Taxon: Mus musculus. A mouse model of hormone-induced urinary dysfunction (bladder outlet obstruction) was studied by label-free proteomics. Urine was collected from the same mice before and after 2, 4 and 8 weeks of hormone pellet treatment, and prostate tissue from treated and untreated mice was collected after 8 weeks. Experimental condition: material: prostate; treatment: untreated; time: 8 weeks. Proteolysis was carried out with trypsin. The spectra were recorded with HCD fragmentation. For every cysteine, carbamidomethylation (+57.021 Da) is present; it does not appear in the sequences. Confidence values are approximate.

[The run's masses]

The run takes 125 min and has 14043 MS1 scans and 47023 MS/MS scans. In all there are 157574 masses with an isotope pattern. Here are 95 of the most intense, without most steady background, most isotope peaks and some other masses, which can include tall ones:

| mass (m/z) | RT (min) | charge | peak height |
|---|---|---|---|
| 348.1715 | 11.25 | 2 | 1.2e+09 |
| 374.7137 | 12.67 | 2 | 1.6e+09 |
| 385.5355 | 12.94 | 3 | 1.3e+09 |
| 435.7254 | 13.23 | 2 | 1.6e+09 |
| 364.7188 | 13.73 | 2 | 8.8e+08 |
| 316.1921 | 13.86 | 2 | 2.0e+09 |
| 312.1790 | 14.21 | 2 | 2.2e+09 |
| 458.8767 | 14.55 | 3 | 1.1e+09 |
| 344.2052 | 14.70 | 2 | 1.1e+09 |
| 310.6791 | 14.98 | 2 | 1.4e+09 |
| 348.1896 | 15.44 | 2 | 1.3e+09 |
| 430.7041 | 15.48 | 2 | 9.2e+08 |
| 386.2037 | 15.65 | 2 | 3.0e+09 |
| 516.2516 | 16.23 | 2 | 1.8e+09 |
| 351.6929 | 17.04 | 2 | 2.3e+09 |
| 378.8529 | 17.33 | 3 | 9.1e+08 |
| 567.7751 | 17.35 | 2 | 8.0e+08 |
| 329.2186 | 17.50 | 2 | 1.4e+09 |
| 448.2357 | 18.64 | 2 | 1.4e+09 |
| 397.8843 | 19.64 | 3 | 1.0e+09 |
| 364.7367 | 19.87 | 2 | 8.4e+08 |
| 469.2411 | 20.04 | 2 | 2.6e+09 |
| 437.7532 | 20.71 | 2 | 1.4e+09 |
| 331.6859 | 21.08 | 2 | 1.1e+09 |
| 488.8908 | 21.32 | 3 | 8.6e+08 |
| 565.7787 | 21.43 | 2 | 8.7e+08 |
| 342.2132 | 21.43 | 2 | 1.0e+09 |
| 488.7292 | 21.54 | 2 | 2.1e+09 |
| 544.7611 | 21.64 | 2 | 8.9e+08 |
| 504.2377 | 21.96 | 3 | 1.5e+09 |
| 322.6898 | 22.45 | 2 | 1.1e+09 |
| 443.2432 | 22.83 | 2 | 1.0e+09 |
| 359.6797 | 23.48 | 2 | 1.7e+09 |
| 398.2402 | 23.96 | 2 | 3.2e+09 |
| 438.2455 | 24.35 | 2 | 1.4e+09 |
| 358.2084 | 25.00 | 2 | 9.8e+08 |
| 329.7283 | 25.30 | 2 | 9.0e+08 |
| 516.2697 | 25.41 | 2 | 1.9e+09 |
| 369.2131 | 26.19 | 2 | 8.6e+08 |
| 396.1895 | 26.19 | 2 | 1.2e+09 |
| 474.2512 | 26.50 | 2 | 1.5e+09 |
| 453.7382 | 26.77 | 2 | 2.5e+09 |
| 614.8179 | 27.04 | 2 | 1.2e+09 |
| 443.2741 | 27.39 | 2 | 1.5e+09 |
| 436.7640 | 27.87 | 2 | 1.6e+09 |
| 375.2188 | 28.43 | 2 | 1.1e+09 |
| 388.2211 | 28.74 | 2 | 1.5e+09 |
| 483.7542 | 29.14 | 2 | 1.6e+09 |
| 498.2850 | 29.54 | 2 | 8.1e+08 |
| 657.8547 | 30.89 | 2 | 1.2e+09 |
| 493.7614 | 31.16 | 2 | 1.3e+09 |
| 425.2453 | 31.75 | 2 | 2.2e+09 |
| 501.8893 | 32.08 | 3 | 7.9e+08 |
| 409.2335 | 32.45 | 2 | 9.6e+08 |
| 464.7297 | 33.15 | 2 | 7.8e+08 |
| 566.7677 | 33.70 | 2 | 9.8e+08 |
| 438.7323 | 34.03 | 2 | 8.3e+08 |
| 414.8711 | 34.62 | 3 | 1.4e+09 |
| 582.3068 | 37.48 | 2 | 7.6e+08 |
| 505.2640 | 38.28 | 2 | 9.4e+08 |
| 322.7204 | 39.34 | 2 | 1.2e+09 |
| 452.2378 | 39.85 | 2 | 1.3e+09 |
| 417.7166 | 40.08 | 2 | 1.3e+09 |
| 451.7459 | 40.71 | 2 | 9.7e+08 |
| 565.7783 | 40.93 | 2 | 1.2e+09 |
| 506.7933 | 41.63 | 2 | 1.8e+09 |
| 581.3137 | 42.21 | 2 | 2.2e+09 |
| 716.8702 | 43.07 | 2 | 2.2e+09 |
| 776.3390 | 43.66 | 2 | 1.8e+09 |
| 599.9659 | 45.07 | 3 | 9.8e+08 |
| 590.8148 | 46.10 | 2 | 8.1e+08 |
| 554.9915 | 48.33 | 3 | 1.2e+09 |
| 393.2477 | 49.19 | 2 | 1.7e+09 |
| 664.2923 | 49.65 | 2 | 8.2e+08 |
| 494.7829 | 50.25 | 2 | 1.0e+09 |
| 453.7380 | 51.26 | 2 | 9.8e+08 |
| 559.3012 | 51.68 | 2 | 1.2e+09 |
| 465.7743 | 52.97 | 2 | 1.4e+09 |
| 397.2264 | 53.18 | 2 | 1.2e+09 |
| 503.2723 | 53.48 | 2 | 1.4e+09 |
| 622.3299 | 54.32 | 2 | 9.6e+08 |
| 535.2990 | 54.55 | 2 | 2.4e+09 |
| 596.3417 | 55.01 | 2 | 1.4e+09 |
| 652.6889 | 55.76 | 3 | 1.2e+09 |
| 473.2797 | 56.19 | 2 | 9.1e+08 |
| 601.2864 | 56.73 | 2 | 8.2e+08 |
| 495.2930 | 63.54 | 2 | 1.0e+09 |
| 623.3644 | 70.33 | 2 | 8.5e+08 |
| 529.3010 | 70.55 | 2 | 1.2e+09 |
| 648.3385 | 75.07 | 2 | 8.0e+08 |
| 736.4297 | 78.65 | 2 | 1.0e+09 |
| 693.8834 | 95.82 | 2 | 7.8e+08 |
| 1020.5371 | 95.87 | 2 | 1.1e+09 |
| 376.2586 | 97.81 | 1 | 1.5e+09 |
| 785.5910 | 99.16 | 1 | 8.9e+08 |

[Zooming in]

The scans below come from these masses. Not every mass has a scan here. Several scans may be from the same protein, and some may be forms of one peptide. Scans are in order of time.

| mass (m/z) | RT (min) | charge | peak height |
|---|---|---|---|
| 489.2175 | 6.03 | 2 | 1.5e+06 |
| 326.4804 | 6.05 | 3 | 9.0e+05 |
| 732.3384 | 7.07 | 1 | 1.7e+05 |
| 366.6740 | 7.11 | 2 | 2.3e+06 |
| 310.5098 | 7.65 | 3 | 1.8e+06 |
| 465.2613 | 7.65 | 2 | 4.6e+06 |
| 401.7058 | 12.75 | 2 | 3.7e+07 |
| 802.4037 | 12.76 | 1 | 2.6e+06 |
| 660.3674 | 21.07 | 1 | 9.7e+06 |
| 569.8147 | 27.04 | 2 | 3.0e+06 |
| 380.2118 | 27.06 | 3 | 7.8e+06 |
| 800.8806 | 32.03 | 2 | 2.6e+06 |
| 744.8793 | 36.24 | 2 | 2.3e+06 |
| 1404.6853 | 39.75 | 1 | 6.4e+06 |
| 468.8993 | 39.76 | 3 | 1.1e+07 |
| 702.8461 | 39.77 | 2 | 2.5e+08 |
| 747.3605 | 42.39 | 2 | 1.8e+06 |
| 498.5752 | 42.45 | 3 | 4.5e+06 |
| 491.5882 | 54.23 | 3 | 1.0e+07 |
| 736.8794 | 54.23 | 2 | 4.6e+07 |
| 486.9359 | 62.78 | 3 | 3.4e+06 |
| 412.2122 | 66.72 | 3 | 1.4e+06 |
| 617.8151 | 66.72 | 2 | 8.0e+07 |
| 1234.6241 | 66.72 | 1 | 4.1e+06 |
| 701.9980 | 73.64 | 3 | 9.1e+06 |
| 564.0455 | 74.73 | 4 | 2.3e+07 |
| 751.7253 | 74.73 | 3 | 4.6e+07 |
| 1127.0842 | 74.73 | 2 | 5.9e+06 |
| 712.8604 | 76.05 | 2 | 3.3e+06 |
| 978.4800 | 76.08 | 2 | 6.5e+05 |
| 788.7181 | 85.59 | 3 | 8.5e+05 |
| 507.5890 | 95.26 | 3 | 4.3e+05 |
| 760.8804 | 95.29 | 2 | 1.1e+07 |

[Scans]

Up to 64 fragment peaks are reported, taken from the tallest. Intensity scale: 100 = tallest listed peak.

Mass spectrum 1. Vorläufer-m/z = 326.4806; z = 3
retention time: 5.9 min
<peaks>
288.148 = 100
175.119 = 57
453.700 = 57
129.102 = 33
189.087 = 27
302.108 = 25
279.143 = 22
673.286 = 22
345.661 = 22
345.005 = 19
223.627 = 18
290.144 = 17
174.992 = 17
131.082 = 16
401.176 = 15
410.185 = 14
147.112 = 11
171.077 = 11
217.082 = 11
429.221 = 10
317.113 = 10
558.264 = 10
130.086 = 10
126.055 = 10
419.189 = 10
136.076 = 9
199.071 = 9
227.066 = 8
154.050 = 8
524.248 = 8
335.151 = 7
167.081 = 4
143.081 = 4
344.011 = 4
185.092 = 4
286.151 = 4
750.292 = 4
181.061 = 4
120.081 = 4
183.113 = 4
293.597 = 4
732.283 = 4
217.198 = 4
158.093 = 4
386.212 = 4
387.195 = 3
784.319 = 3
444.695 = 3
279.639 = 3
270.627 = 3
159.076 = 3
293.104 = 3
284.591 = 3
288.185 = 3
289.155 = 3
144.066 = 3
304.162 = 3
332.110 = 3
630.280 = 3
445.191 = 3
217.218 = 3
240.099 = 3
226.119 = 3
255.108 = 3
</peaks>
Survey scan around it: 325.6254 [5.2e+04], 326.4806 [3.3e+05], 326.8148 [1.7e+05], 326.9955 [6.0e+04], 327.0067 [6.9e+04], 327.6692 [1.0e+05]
Fragment assignments: y1+ +R at 175.119, y2+ +D at 290.144, y3++ +R at 223.627, y4++ +E at 288.148, y5++ +D at 345.661, y6++ +E at 410.185, y7++ +S at 453.700, b2+ +AS at 159.076, y1-NH3+ at 158.093, y3-NH3+ at 429.221, y4-NH3+ at 558.264, y4-H2O++ at 279.143, y5-NH3+ at 673.286, y6-H2O++ at 401.176, y7-H2O++ at 444.695, y7-NH3++ at 445.191, a2+ at 131.082, int. SE-CO at 189.087, int. SE-H2O at 199.071, int. SE at 217.082, int. ER at 286.151, int. SED at 332.110
Hits:
  ASEDERDR, 99%
From: Tropomyosin 1, alpha (Tpm1, F8WID5)

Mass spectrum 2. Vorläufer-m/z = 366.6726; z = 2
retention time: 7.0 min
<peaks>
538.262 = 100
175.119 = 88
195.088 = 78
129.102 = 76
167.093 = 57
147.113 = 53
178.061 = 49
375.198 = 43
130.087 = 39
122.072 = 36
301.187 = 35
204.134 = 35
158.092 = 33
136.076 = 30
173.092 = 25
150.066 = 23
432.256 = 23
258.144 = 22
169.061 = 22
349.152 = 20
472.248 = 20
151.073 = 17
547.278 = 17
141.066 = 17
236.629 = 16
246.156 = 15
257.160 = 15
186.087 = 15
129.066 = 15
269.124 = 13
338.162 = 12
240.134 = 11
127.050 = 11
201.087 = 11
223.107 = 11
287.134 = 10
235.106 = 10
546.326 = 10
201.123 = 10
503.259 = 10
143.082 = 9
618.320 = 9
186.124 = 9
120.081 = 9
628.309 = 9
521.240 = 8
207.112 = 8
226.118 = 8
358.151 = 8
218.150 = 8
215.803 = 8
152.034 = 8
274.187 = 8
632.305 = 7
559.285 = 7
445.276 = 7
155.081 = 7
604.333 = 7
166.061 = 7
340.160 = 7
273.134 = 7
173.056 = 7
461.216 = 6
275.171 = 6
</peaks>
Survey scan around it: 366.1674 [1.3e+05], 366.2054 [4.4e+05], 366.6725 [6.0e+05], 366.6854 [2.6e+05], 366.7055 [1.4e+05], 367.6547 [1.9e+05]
Fragment assignments: y1+ +K at 147.113, y2+ +G at 204.134, y3+ +P at 301.187, y4+ +C at 461.216, b2+ +AA at 143.082, y1-H2O+ at 129.102, y1-NH3+ at 130.087, y2-H2O+ at 186.124
Hits:
  AAECPGK, 90%
From: SEC24 homolog D, COPII coat complex component (Sec24d, Q6NXL1)

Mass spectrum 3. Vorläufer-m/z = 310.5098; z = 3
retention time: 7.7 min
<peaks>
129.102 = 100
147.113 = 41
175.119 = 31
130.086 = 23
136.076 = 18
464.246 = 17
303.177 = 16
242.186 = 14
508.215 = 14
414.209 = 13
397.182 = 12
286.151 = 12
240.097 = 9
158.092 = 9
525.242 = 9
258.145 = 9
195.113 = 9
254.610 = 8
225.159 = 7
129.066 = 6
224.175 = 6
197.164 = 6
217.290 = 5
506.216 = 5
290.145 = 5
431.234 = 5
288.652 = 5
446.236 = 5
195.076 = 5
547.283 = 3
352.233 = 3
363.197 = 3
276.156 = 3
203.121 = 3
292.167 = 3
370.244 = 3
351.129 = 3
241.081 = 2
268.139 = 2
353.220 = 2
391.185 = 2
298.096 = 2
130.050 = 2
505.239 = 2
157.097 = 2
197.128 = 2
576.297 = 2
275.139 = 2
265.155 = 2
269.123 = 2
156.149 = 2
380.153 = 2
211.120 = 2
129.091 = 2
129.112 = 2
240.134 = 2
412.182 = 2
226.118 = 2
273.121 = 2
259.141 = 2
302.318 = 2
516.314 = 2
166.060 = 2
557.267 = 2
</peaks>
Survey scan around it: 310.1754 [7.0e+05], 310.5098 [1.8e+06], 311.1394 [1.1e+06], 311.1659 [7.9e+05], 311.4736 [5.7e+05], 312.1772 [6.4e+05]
Fragment assignments: y1+ +R at 175.119, y2+ +Q at 303.177, y3+ +Q at 431.234, b2+ +KL at 242.186, b3+ +Q at 370.244, y1-NH3+ at 158.092, y2-NH3+ at 286.151, y3-NH3+ at 414.209, b2-H2O+ at 224.175, b2-NH3+ at 225.159, b3-H2O+ at 352.233, b3-NH3+ at 353.220, imm(R) at 129.112
Hits:
  KLQEQQR, 95%
From: Nucleobindin-1 (Nucb1, Q02819)

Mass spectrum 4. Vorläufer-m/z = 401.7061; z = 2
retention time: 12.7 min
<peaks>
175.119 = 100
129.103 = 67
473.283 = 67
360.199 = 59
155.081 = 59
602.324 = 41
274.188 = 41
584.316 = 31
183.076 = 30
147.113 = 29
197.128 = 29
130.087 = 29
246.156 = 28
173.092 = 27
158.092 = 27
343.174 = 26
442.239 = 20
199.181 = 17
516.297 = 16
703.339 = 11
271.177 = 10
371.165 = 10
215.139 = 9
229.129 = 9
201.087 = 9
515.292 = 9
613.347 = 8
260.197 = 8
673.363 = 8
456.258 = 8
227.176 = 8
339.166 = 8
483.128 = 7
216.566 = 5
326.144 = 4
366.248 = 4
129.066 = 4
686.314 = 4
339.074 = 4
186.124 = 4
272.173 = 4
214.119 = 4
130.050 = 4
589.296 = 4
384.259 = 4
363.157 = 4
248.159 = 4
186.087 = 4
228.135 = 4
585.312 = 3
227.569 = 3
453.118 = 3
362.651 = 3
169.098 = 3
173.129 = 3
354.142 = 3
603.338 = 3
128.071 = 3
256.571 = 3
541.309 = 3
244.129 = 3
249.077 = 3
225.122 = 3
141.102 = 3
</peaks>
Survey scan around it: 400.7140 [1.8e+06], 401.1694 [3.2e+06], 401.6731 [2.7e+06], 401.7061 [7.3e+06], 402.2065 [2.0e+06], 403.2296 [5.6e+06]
Fragment assignments: y1+ +R at 175.119, y2+ +A at 246.156, y3+ +N at 360.199, y4+ +L at 473.283, y5+ +E at 602.324, y6+ +A at 673.363, b2+ +EA at 201.087, y1-NH3+ at 158.092, y2-NH3+ at 229.129, y3-NH3+ at 343.174, y4-NH3+ at 456.258, y5-H2O+ at 584.316, b2-H2O+ at 183.076, a2+ at 173.092, int. NA at 186.087, int. LN at 228.135
Hits:
  EAELNAR, 99%
From: Nucleobindin-1 (Nucb1, Q02819) (or a close relative)

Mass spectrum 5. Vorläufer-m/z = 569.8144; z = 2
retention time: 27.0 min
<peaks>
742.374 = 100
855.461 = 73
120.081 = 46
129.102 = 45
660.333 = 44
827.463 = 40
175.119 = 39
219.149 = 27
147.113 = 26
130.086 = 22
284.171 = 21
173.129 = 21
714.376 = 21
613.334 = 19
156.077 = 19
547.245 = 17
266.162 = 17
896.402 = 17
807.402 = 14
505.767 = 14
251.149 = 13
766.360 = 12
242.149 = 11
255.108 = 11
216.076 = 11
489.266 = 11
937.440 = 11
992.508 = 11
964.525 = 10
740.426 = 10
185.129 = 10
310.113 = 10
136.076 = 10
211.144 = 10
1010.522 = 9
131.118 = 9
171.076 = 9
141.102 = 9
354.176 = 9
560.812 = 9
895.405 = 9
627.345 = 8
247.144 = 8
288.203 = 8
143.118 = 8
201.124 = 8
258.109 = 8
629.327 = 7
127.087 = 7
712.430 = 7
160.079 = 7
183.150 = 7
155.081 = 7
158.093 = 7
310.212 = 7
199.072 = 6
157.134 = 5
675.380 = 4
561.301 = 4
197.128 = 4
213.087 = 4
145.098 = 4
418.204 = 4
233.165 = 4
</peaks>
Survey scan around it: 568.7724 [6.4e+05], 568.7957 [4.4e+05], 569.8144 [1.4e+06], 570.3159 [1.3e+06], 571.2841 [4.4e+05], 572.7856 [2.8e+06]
Fragment assignments: y1+ +K at 147.113, y2+ +H at 284.171, b5+ at 613.334, b6+ +E at 742.374, b7+ +L at 855.461, b8+ +H at 992.508, y1-H2O+ at 129.102, y1-NH3+ at 130.086, y2-H2O+ at 266.162, b2-NH3+ at 255.108, b3-NH3+ at 354.176, a6+ at 714.376, a7+ at 827.463, a8+ at 964.525, prec-H2O++ at 560.812, prec-NH3++ at 561.301
Hits:
  DRVLEELHK, 98%
From: Tropomyosin 1, alpha (Tpm1, F8WID5)

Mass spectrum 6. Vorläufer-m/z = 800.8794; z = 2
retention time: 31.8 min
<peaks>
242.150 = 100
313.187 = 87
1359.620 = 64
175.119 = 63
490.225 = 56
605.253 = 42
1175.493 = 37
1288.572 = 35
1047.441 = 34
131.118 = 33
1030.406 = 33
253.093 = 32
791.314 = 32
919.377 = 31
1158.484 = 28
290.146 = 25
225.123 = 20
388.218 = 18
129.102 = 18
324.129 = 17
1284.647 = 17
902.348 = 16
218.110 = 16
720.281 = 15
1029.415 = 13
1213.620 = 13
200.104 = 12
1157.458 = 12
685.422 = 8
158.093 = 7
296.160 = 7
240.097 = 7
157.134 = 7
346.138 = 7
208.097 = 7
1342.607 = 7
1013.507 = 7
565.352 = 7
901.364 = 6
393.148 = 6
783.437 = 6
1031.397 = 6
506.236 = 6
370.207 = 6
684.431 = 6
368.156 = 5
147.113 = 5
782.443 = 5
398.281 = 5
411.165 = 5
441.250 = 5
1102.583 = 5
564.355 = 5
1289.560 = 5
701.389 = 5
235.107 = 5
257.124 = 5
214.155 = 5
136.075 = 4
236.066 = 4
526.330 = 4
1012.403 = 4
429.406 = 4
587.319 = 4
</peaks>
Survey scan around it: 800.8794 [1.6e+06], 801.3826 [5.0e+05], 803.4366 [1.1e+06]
Fragment assignments: y1+ +R at 175.119, y2+ +D at 290.146, y4+ +AE at 490.225, y5+ +D at 605.253, y6+ +D at 720.281, y7+ +A at 791.314, y8+ +Q at 919.377, y9+ +Q at 1047.441, y10+ +Q at 1175.493, y11+ +L at 1288.572, y12+ +A at 1359.620, b2+ +IQ at 242.150, b3+ +A at 313.187, y1-NH3+ at 158.093, y8-H2O+ at 901.364, y8-NH3+ at 902.348, y9-H2O+ at 1029.415, y9-NH3+ at 1030.406, b2-NH3+ at 225.123, b3-NH3+ at 296.160, a2+ at 214.155, int. QA at 200.104, int. QQ at 257.124, int. LQQ at 370.207
Hits:
  IQALQQQADDAEDR, 99%
From: Tropomyosin alpha-4 chain (Tpm4, Q6IRU2)

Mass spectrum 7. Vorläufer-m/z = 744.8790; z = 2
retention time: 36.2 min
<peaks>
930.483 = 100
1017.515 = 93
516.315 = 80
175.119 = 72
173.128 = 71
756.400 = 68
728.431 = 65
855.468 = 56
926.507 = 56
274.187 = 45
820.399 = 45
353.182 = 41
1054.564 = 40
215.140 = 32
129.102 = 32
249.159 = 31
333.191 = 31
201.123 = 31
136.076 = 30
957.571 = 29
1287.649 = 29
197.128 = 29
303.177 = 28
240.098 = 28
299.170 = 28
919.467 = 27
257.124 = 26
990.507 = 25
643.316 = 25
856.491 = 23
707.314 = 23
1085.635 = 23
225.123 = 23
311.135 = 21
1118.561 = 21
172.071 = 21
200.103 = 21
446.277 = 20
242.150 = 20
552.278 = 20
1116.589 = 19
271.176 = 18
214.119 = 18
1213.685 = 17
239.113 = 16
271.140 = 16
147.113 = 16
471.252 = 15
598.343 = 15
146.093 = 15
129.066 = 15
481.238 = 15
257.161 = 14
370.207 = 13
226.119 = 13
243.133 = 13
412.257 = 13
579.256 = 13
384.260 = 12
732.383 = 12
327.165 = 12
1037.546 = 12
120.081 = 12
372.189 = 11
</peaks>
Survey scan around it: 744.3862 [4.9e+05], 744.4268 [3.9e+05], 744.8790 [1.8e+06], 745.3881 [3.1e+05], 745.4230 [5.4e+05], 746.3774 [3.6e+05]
Fragment assignments: y1+ +R at 175.119, y2+ +Q at 303.177, y4+ +M(ox)E at 579.256, y5+ +Q at 707.314, y6+ +L at 820.399, y7+ +V at 919.467, y8+ +A at 990.507, y9+ +Q at 1118.561, b2+ +EL at 243.133, y5-CH4SO+ at 643.316, y6-CH4SO+ at 756.400, y7-CH4SO+ at 855.468, y8-CH4SO+ at 926.507, y9-CH4SO+ at 1054.564, b2-H2O+ at 225.123, b3-H2O+ at 353.182, b4-H2O+ at 481.238, b5-H2O+ at 552.278, a2+ at 215.140, int. QAV at 299.170, int. LQQ at 370.207, int. QAVL at 412.257
Hits:
  ELQQAVLQM(ox)EQR, 99%
From: Nucleobindin-1 (Nucb1, Q02819)

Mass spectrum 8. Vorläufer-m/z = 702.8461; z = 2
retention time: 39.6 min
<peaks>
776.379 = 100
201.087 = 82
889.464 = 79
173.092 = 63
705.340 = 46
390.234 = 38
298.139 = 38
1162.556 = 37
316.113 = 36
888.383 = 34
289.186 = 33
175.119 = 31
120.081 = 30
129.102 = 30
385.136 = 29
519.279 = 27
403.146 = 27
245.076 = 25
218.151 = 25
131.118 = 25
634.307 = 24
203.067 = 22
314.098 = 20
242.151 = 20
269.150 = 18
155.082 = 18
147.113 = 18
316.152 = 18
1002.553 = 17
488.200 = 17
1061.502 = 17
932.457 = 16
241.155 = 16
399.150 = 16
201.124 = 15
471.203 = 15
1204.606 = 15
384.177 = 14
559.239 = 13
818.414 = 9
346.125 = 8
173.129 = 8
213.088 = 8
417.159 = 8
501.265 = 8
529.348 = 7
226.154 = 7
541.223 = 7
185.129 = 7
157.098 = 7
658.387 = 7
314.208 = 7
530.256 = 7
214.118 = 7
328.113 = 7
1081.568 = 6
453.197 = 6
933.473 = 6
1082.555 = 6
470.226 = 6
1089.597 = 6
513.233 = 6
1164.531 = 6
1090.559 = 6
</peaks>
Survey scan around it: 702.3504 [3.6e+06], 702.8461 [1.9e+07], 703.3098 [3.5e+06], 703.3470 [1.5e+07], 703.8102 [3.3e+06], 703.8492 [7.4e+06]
Fragment assignments: y1+ +K at 147.113, y2+ +A at 218.151, y3+ +A at 289.186, y4+ +T at 390.234, y5+ +E at 519.279, y6+ +D at 634.307, y7+ +A at 705.340, y8+ +A at 776.379, y9+ +L at 889.464, y10+ +L at 1002.553, y12+ +DS at 1204.606, b2+ +AE at 201.087, b3+ +D at 316.113, b4+ +S at 403.146, y1-H2O+ at 129.102, y2-NH3+ at 201.124, y5-H2O+ at 501.265, b4-H2O+ at 385.136, a2+ at 173.092, int. LA at 185.129, int. DS at 203.067, int. ED at 245.076, int. DSL-H2O at 298.139, int. SLL at 314.208, int. DSL at 316.152, int. DET-H2O at 328.113, int. DET at 346.125, int. ADET at 417.159
Hits:
  AEDSLLAADETAAK, 99%
From: Tropomyosin 1, alpha (Tpm1, F8WID5)

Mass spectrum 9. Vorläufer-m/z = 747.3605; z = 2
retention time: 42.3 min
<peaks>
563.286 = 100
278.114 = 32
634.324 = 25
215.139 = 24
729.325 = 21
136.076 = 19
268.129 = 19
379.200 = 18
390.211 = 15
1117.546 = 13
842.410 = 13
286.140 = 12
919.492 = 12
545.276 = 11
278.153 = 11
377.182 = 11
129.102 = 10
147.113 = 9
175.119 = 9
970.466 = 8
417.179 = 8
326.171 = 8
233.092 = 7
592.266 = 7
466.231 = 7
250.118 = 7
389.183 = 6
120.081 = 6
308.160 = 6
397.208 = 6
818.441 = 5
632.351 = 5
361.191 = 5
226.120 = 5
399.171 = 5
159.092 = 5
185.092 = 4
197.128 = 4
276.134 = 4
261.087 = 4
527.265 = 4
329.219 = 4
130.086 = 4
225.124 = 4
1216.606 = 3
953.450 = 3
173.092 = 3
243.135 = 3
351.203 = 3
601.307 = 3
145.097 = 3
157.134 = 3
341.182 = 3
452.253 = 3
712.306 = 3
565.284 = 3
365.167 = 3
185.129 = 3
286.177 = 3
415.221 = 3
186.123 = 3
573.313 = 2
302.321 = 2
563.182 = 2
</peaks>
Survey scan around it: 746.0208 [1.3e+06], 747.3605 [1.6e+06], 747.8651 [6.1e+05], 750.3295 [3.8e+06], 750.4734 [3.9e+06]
Fragment assignments: y1+ +R at 175.119, y3+ +SQ at 390.211, y5+ +SD at 592.266, y6+ +H at 729.325, y6++ at 365.167, y7+ +I at 842.410, y8+ +Q at 970.466, y9+ +F at 1117.546, y10+ +V at 1216.606, b2+ +YN at 278.114, b3+ +V at 377.182, y6-NH3+ at 712.306, y8-NH3+ at 953.450, b2-NH3+ at 261.087, a2+ at 250.118, imm(F) at 120.081, imm(Y) at 136.076
Hits:
  YNVFQIHSDSQR, 99%
From: SEC24 homolog D, COPII coat complex component (Sec24d, Q6NXL1)

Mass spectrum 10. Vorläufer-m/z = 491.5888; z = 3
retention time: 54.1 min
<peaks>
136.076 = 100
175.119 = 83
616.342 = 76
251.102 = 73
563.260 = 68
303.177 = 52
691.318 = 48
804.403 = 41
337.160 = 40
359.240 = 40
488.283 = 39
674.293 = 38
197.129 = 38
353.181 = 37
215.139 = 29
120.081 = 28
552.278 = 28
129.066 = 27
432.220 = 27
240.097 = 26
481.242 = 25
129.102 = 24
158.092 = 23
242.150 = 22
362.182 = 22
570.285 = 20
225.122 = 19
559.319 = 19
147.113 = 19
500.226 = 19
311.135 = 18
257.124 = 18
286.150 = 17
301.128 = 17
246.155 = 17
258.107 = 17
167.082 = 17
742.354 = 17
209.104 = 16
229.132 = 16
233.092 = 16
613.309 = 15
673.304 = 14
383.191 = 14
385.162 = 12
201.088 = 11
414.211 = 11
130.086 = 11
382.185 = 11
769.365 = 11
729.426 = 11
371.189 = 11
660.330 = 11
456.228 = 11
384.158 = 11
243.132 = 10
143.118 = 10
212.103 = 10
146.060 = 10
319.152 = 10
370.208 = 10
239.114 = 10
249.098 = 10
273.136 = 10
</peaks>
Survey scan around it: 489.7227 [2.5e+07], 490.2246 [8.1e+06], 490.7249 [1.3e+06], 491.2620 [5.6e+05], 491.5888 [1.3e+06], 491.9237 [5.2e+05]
Against scan 7, the neutral mass is about 16.00 Da lighter. Shared peaks include scan 7's b2+, y1+ and y2+. Moved by the same mass: that scan's y4+ to 563.260, y5+ to 691.318, y6+ to 804.403.
Fragment assignments: y1+ +R at 175.119, y2+ +Q at 303.177, y3+ +E at 432.220, y4+ +M at 563.260, y5+ +Q at 691.318, y6+ +L at 804.403, b2+ +EL at 243.132, b3+ +Q at 371.189, b5+ +QA at 570.285, y1-NH3+ at 158.092, y2-NH3+ at 286.150, y3-H2O+ at 414.211, y5-H2O+ at 673.304, y5-NH3+ at 674.293, y5-H2O++ at 337.160, b2-H2O+ at 225.122, b3-H2O+ at 353.181, b4-H2O+ at 481.242, b5-H2O+ at 552.278, a2+ at 215.139, int. EQ-H2O at 240.097, int. LQ at 242.150, int. QQ at 257.124, int. EQ at 258.107, int. LQQ at 370.208
Hits:
  ELQQAVLQMEQR, 99%
From: Nucleobindin-1 (Nucb1, Q02819)
Apparently also in the isolation window: AQHYLELGAEIAR [z=3] - y2+ at 246.155, y3+ at 359.240, y4+ at 488.283, b4+ at 500.226, y5+ at 559.319, b5+ at 613.309, y6+ at 616.342, y7+ at 729.426, b6+ at 742.354

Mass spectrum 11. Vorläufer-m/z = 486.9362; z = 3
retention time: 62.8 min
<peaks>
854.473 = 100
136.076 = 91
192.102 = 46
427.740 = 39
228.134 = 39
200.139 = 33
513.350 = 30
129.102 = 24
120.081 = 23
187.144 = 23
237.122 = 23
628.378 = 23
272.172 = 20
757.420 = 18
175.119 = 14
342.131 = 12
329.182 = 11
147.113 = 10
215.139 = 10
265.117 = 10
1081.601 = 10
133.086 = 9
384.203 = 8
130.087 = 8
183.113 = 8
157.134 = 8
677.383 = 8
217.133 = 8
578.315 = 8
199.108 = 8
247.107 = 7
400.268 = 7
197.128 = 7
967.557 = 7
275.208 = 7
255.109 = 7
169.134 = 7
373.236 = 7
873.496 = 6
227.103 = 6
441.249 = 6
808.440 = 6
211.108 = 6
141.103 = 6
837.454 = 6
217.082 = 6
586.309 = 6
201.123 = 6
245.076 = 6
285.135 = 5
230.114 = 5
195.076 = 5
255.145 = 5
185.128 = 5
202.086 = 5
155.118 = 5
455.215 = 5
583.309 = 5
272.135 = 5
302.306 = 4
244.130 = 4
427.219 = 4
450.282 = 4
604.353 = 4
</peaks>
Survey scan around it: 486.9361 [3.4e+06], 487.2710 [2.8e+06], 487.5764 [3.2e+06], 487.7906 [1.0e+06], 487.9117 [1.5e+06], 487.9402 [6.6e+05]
Fragment assignments: y1+ +R at 175.119, y2+ +P at 272.172, y3+ +K at 400.268, y4+ +L at 513.350, y5+ +D at 628.378, y6+ +E at 757.420, y7+ +P at 854.473, y7++ at 427.740, y8+ +I at 967.557, y9+ +N at 1081.601, b2+ +YT at 265.117, y2-NH3+ at 255.145, y7-NH3+ at 837.454, b2-H2O+ at 247.107, a2+ at 237.122, int. TI-CO at 187.144, int. TI-H2O at 197.128, int. PE-CO at 199.108, int. IN-CO at 200.139, int. TI at 215.139, int. ED-CO at 217.082, int. PE at 227.103, int. IN at 228.134, int. ED at 245.076, int. TIN at 329.182, int. PED at 342.131, int. IPED at 455.215, int. PEDLK at 583.309, imm(Y) at 136.076
Hits:
  YTINIPEDLKPR, 99%
From: Cytoplasmic aconitate hydratase (Aco1, P28271)

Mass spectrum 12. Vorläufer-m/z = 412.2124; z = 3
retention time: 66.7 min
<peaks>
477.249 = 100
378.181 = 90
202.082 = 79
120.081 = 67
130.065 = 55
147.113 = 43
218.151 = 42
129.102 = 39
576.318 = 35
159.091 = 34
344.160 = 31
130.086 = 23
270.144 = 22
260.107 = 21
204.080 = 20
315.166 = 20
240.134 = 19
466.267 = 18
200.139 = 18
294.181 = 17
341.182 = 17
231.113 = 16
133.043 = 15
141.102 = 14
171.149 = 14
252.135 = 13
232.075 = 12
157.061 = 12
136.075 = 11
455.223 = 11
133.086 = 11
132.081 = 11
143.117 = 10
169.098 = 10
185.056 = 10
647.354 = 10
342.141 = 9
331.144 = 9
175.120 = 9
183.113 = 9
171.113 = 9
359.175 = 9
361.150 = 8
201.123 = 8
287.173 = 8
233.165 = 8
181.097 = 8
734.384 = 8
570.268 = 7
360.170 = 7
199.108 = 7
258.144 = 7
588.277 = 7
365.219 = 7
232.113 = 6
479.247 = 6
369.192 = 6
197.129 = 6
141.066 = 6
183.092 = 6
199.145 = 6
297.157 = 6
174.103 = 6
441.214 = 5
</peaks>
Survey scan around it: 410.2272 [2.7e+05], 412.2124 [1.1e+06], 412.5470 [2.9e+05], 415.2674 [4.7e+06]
Fragment assignments: y1+ +K at 147.113, y2+ +A at 218.151, y3+ +C at 378.181, y4+ +V at 477.249, y5+ +V at 576.318, y6+ +A at 647.354, y7+ +S at 734.384, b2+ +SN at 202.082, b3+ +I at 315.166, b5+ +WS at 588.277, y1-H2O+ at 129.102, y1-NH3+ at 130.086, y2-H2O+ at 200.139, y2-NH3+ at 201.123, y3-H2O+ at 360.170, y3-NH3+ at 361.150, b2-NH3+ at 185.056, b3-H2O+ at 297.157, b5-H2O+ at 570.268, a3+ at 287.173, int. AV-CO at 143.117, int. AV at 171.113, int. VV-CO at 171.149, int. VV at 199.145, int. CA-CO at 204.080, int. CA at 232.075, int. VC-CO at 232.113, int. SAV-H2O at 240.134, int. SAV at 258.144, int. VC at 260.107, int. VCA at 331.144, int. VVC at 359.175, imm(C(cam)) at 133.043, imm(W) at 159.091
Hits:
  SNIWSAVVCAK, 99%
From: 9530003J23Rik protein (Lyz3, Q8BM26)

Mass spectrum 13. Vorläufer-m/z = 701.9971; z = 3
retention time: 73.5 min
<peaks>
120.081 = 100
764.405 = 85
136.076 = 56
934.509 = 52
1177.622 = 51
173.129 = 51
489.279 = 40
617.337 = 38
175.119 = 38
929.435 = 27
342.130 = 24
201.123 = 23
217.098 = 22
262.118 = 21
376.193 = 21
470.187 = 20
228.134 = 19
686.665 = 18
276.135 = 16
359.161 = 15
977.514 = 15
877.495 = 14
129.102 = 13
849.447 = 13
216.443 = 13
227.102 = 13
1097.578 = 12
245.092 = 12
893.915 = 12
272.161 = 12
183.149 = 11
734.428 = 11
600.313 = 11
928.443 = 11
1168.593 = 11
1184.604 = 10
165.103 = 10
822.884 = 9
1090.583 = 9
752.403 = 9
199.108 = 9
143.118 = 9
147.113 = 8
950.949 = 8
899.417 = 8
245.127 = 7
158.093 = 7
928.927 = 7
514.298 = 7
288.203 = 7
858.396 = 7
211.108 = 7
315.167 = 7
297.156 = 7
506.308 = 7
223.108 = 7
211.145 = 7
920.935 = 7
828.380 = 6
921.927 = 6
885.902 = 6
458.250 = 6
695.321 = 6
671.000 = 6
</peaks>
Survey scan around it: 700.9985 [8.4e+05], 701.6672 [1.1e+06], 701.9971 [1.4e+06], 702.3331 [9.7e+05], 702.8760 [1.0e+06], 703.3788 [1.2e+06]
Fragment assignments: y1+ +R at 175.119, y3+ +NS at 376.193, y4+ +I at 489.279, y5+ +Q at 617.337, y6+ +F at 764.405, y7+ +I at 877.495, y8+ +G at 934.509, y9+ +Y at 1097.578, y10+ +S at 1184.604, b2+ +FN at 262.118, y1-NH3+ at 158.093, y2-NH3+ at 245.127, y5-NH3+ at 600.313, b2-NH3+ at 245.092, int. PE-CO at 199.108, int. PE at 227.102, int. IN at 228.134, int. FQ at 276.135, int. INS-H2O at 297.156, int. INS at 315.167, int. PED at 342.130, int. PEDQ at 470.187, imm(F) at 120.081, imm(Y) at 136.076
Hits:
  FNPEDQSTSYGIFQINSR picked at isotope +1, 95%
From: 9530003J23Rik protein (Lyz3, Q8BM26)

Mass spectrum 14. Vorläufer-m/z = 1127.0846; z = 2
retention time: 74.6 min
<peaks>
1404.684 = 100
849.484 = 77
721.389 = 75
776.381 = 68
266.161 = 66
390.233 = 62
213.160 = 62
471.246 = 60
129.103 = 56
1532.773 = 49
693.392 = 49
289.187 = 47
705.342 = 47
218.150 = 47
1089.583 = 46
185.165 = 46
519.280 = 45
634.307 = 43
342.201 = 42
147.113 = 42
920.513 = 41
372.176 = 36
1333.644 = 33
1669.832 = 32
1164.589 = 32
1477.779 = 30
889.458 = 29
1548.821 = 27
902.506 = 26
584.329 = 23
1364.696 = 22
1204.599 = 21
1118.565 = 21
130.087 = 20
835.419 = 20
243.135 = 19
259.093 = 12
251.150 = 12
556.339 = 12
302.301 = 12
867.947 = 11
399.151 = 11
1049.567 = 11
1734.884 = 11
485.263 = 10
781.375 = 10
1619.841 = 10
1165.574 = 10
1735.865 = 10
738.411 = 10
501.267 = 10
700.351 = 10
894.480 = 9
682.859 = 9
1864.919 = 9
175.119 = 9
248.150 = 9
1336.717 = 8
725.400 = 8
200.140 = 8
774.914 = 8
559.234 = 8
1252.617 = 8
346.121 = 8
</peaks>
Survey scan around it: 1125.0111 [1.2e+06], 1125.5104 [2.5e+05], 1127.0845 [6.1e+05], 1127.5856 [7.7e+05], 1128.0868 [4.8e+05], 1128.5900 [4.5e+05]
Against scan 8, the neutral mass is about 848.48 Da heavier. Recurring here: scan 8's y3+, y4+, y5+, y6+, y7+, y8+, y9+ and y12+. Shifted by that mass: scan 8's b2+ to 1049.567 (b9+ here), b3+ to 1164.589 (b10+ here).
Fragment assignments: y1+ +K at 147.113, y2+ +A at 218.150, y3+ +A at 289.187, y4+ +T at 390.233, y5+ +E at 519.280, y6+ +D at 634.307, y7+ +A at 705.342, y8+ +A at 776.381, y9+ +L at 889.458, y11+ +SL at 1089.583, y12+ +D at 1204.599, y13+ +E at 1333.644, y14+ +A at 1404.684, y15+ +K at 1532.773, y16+ +H at 1669.832, y16++ at 835.419, b2+ +VL at 213.160, b3+ +E at 342.201, b4+ +E at 471.246, b5+ +L at 584.329, b6+ +H at 721.389, b7+ +K at 849.484, b8+ +A at 920.513, b9+ +E at 1049.567, b10+ +D at 1164.589, b12+ +SL at 1364.696, b12++ at 682.859, b13+ +L at 1477.779, b14+ +A at 1548.821, b14++ at 774.914, b15+ +A at 1619.841, b16+ +D at 1734.884, b16++ at 867.947, y1-H2O+ at 129.103, y1-NH3+ at 130.087, y2-H2O+ at 200.140, y5-H2O+ at 501.267, b8-H2O+ at 902.506, a2+ at 185.165, a6+ at 693.392, a12+ at 1336.717, prec-NH3++ at 1118.565, int. LE at 243.135, int. LH at 251.150, int. EE at 259.093, int. HK at 266.161, int. DET at 346.121, int. LEE at 372.176, int. LEEL at 485.263
Hits:
  VLEELHKAEDSLLAADETAAK, 99%
From: Tropomyosin 1, alpha (Tpm1, F8WID5)

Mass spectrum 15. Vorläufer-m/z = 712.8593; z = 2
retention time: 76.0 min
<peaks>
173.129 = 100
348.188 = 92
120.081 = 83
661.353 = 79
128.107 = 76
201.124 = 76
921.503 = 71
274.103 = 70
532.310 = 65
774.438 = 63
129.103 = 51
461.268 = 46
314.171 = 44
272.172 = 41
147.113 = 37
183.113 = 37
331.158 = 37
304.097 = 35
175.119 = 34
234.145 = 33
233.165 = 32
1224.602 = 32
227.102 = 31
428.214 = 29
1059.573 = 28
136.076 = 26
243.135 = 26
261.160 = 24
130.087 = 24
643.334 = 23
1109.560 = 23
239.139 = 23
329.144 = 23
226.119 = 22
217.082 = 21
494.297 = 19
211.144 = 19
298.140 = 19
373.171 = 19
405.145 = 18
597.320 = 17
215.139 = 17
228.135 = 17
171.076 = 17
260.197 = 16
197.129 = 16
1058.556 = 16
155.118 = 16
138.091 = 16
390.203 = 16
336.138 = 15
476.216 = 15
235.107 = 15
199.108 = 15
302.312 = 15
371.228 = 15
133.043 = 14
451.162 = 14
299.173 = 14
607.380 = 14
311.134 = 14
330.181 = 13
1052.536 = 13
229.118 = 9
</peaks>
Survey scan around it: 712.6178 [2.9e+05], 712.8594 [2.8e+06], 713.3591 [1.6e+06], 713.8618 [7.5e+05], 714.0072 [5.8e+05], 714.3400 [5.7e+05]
Fragment assignments: y1+ +K at 147.113, y2+ +S at 234.145, y3+ +N at 348.188, y4+ +L at 461.268, y5+ +A at 532.310, y6+ +E at 661.353, y7+ +L at 774.438, y8+ +F at 921.503, y9+ +M at 1052.536, y10+ +G at 1109.560, y11+ +D at 1224.602, b2+ +VT at 201.124, b4+ +DG at 373.171, y1-H2O+ at 129.103, y1-NH3+ at 130.087, y3-H2O+ at 330.181, y3-NH3+ at 331.158, y6-H2O+ at 643.334, b2-H2O+ at 183.113, b3-H2O+ at 298.140, a2+ at 173.129, int. LE-CO at 215.139, int. TD at 217.082, int. LN at 228.135, int. FL-CO at 233.165, int. LE at 243.135, int. FL at 261.160, int. TDG at 274.103, int. ALN at 299.173, int. DGM at 304.097, int. LEA at 314.171, int. GMF at 336.138, int. FLE at 390.203, int. TDGM at 405.145, int. EALN at 428.214, int. DGMF at 451.162, imm(F) at 120.081
Hits:
  VTDGMFLEALNSK, 99%
From: Unconventional myosin-Id (Myo1d, Q5SYD0)

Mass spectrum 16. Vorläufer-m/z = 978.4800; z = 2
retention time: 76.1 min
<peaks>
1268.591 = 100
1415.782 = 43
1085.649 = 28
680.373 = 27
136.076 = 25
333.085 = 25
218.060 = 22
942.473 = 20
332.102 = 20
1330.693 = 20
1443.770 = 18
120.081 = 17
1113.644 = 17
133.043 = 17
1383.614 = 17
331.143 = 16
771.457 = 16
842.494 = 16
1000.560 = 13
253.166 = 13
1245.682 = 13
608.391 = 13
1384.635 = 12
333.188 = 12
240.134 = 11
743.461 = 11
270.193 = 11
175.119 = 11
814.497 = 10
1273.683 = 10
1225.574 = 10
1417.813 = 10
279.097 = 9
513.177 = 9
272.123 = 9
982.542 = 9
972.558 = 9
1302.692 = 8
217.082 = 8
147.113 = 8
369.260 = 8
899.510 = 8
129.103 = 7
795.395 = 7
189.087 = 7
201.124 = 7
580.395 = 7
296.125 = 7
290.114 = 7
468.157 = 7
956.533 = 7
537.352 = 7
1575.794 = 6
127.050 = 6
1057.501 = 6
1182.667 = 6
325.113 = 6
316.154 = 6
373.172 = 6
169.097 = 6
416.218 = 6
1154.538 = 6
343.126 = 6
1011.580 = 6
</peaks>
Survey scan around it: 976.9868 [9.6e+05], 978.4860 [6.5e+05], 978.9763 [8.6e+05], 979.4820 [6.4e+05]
Fragment assignments: nothing assigned
Hits: none found
A peptide near this m/z would explain some peaks: VGDTSLDPNDFDFTVTGR [z=2] - y1+ at 175.119, b3+ at 272.123, y3+ at 333.188, b4+ at 373.172, y6+ at 680.373, y7+ at 795.395, y8+ at 942.473, y9+ at 1057.501, y11+ at 1268.591, y12+ at 1383.614

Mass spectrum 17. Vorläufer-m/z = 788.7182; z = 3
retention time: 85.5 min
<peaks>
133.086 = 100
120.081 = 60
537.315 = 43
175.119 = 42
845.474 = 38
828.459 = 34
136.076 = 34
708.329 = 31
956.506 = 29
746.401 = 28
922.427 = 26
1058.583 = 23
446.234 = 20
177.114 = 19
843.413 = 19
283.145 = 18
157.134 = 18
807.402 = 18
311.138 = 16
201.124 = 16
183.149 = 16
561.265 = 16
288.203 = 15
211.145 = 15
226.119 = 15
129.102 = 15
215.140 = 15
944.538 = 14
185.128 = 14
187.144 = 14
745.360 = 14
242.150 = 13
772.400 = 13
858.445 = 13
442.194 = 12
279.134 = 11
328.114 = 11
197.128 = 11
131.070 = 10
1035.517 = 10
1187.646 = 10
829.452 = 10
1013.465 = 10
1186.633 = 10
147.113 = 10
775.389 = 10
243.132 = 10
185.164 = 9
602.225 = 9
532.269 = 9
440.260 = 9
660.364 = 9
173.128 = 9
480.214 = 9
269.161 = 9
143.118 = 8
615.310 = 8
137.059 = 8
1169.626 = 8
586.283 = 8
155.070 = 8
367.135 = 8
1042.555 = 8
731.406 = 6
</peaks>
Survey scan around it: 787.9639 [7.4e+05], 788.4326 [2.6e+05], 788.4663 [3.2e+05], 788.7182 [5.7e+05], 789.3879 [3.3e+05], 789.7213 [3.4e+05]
Fragment assignments: y1+ +R at 175.119, y4+ +AAE at 446.234, y5+ +D at 561.265, y6+ +F at 708.329, y7+ +V at 807.402, y8+ +D at 922.427, y9+ +L at 1035.517, b7+ at 745.360, b8+ +L at 858.445, a3+ at 269.161, imm(F) at 120.081
Hits:
  QAPQ(-nh3)TVHLPSGETLDVFDAAER, 20%
  Q(-nh3)APQTVHLPSGETLDVFDAAER, 20%
Localization is not certain.
From: Cytoplasmic aconitate hydratase (Aco1, P28271), if the peptide is right

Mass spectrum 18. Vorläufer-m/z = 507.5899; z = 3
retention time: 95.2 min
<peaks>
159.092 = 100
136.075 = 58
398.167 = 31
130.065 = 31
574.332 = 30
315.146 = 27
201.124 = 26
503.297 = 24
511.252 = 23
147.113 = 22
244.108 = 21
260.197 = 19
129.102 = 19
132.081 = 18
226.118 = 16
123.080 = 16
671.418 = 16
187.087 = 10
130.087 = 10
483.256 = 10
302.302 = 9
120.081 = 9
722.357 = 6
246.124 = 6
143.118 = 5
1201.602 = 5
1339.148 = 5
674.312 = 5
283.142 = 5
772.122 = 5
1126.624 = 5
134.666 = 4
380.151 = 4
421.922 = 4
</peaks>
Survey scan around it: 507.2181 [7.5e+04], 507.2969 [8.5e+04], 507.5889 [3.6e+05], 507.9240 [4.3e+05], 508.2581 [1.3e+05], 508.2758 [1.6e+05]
Fragment assignments: y1+ +K at 147.113, y2+ +I at 260.197, y4+ +GW at 503.297, y5+ +A at 574.332, b4+ at 398.167, b5+ +I at 511.252, b6+ +Y at 674.312, y1-H2O+ at 129.102, y1-NH3+ at 130.087, b4-H2O+ at 380.151, a5+ at 483.256, int. PQ at 226.118, int. GW at 244.108, int. PQG at 283.142, int. WAG at 315.146, imm(Y) at 136.075, imm(W) at 159.092
Hits:
  DPQGIYSWAGWIK, 99%
From: 9530003J23Rik protein (Lyz3, Q8BM26)

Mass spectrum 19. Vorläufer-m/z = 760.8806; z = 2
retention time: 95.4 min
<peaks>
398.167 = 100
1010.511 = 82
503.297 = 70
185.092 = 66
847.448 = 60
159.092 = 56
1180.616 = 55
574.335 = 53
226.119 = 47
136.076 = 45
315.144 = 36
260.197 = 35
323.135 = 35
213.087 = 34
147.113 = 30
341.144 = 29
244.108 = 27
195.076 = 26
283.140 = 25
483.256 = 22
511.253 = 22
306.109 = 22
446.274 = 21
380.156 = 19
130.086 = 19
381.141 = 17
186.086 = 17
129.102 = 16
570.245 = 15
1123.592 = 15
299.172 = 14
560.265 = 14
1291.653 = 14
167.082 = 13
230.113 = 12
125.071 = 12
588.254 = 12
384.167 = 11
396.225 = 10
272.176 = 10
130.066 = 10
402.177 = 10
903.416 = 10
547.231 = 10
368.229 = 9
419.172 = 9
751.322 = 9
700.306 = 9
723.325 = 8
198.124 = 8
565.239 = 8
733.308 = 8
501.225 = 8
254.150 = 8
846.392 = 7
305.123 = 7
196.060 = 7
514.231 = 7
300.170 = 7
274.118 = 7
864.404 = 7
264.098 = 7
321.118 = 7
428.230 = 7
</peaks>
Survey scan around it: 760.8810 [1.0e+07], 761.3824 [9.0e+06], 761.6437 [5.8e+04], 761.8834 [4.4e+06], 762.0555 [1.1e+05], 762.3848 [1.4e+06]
Same neutral mass as scan 18, in a different charge state and at about the same time. Shared peaks include that scan's b4+, b5+, y1+, y2+, y4+ and y5+.
Fragment assignments: y1+ +K at 147.113, y2+ +I at 260.197, y3+ +W at 446.274, y4+ +G at 503.297, y5+ +A at 574.335, y7+ +SW at 847.448, y8+ +Y at 1010.511, y9+ +I at 1123.592, y10+ +G at 1180.616, b2+ +DP at 213.087, b3+ +Q at 341.144, b4+ +G at 398.167, b5+ +I at 511.253, y1-H2O+ at 129.102, y1-NH3+ at 130.086, y11-NH3+ at 1291.653, b2-H2O+ at 195.076, b3-H2O+ at 323.135, b4-H2O+ at 380.156, b4-NH3+ at 381.141, a2+ at 185.092, a5+ at 483.256, int. QG at 186.086, int. PQ-CO at 198.124, int. PQ at 226.119, int. GW at 244.108, int. WI-CO at 272.176, int. SW at 274.118, int. PQG at 283.140, int. QGI at 299.172, int. WI at 300.170, int. WAG at 315.144, int. PQGI at 396.225, int. SWAG at 402.177, int. AGWI at 428.230, int. WAGW at 501.225, imm(Y) at 136.076, imm(W) at 159.092
Hits:
  DPQGIYSWAGWIK, 99%
From: 9530003J23Rik protein (Lyz3, Q8BM26)

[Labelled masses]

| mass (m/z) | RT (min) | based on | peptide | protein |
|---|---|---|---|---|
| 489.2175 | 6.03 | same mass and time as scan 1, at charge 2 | ASEDERDR | Tpm1 |
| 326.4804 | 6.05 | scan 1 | ASEDERDR | Tpm1 |
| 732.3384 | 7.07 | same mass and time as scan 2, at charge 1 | AAECPGK | Sec24d |
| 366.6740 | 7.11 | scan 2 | AAECPGK | Sec24d |
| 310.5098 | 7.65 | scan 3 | KLQEQQR | Nucb1 |
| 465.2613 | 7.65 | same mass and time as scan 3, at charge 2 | KLQEQQR | Nucb1 |
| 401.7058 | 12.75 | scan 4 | EAELNAR | Nucb1 (or a close relative) |
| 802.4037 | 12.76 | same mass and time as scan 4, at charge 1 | EAELNAR | Nucb1 (or a close relative) |
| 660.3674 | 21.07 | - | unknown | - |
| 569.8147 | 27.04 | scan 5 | DRVLEELHK | Tpm1 |
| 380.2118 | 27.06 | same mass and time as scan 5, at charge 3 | DRVLEELHK | Tpm1 |
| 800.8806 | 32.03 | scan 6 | IQALQQQADDAEDR | Tpm4 |
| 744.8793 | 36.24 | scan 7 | ELQQAVLQM(ox)EQR | Nucb1 |
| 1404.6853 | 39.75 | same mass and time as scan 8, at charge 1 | AEDSLLAADETAAK | Tpm1 |
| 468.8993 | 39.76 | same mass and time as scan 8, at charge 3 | AEDSLLAADETAAK | Tpm1 |
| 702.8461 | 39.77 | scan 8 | AEDSLLAADETAAK | Tpm1 |
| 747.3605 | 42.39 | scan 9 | YNVFQIHSDSQR | Sec24d |
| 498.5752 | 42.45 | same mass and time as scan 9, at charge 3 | YNVFQIHSDSQR | Sec24d |
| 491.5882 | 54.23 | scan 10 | ELQQAVLQMEQR | Nucb1 |
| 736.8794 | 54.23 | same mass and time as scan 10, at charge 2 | ELQQAVLQMEQR | Nucb1 |
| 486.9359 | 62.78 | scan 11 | YTINIPEDLKPR | Aco1 |
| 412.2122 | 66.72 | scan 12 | SNIWSAVVCAK | Lyz3 |
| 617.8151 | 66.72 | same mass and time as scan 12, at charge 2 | SNIWSAVVCAK | Lyz3 |
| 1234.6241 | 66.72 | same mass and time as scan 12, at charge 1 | SNIWSAVVCAK | Lyz3 |
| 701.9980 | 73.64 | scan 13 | FNPEDQSTSYGIFQINSR picked at isotope +1 | Lyz3 |
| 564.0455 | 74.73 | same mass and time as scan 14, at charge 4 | VLEELHKAEDSLLAADETAAK | Tpm1 |
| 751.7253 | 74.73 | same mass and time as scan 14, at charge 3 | VLEELHKAEDSLLAADETAAK | Tpm1 |
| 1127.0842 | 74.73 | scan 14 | VLEELHKAEDSLLAADETAAK | Tpm1 |
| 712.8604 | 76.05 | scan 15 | VTDGMFLEALNSK | Myo1d |
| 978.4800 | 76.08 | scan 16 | unknown | - |
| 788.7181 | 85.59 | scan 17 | QAPQ(-nh3)TVHLPSGETLDVFDAAER (only a guess) | Aco1, if the peptide is right |
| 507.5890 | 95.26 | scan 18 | DPQGIYSWAGWIK | Lyz3 |
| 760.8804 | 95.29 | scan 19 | DPQGIYSWAGWIK | Lyz3 |

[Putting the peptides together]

- Scans 1, 5, 8 and 14: 4 peptides of Tropomyosin 1, alpha (Tpm1, F8WID5). These scans cover residues 52-80 of its 326 residues.
- Scans 2 and 9: 2 peptides of SEC24 homolog D, COPII coat complex component (Sec24d, Q6NXL1). These scans cover residues 570-576 and 661-672 of its 1032 residues.
- Scans 3, 4, 7 and 10: 3 peptides of Nucleobindin-1 (Nucb1, Q02819). These scans cover residues 204-210, 357-363 and 387-398 of its 459 residues. 1 of the peptides could also come from a close relative.
- Scans 12, 13, 18 and 19: 3 peptides of 9530003J23Rik protein (Lyz3, Q8BM26). These scans cover residues 66-83, 108-118 and 123-135 of its 151 residues.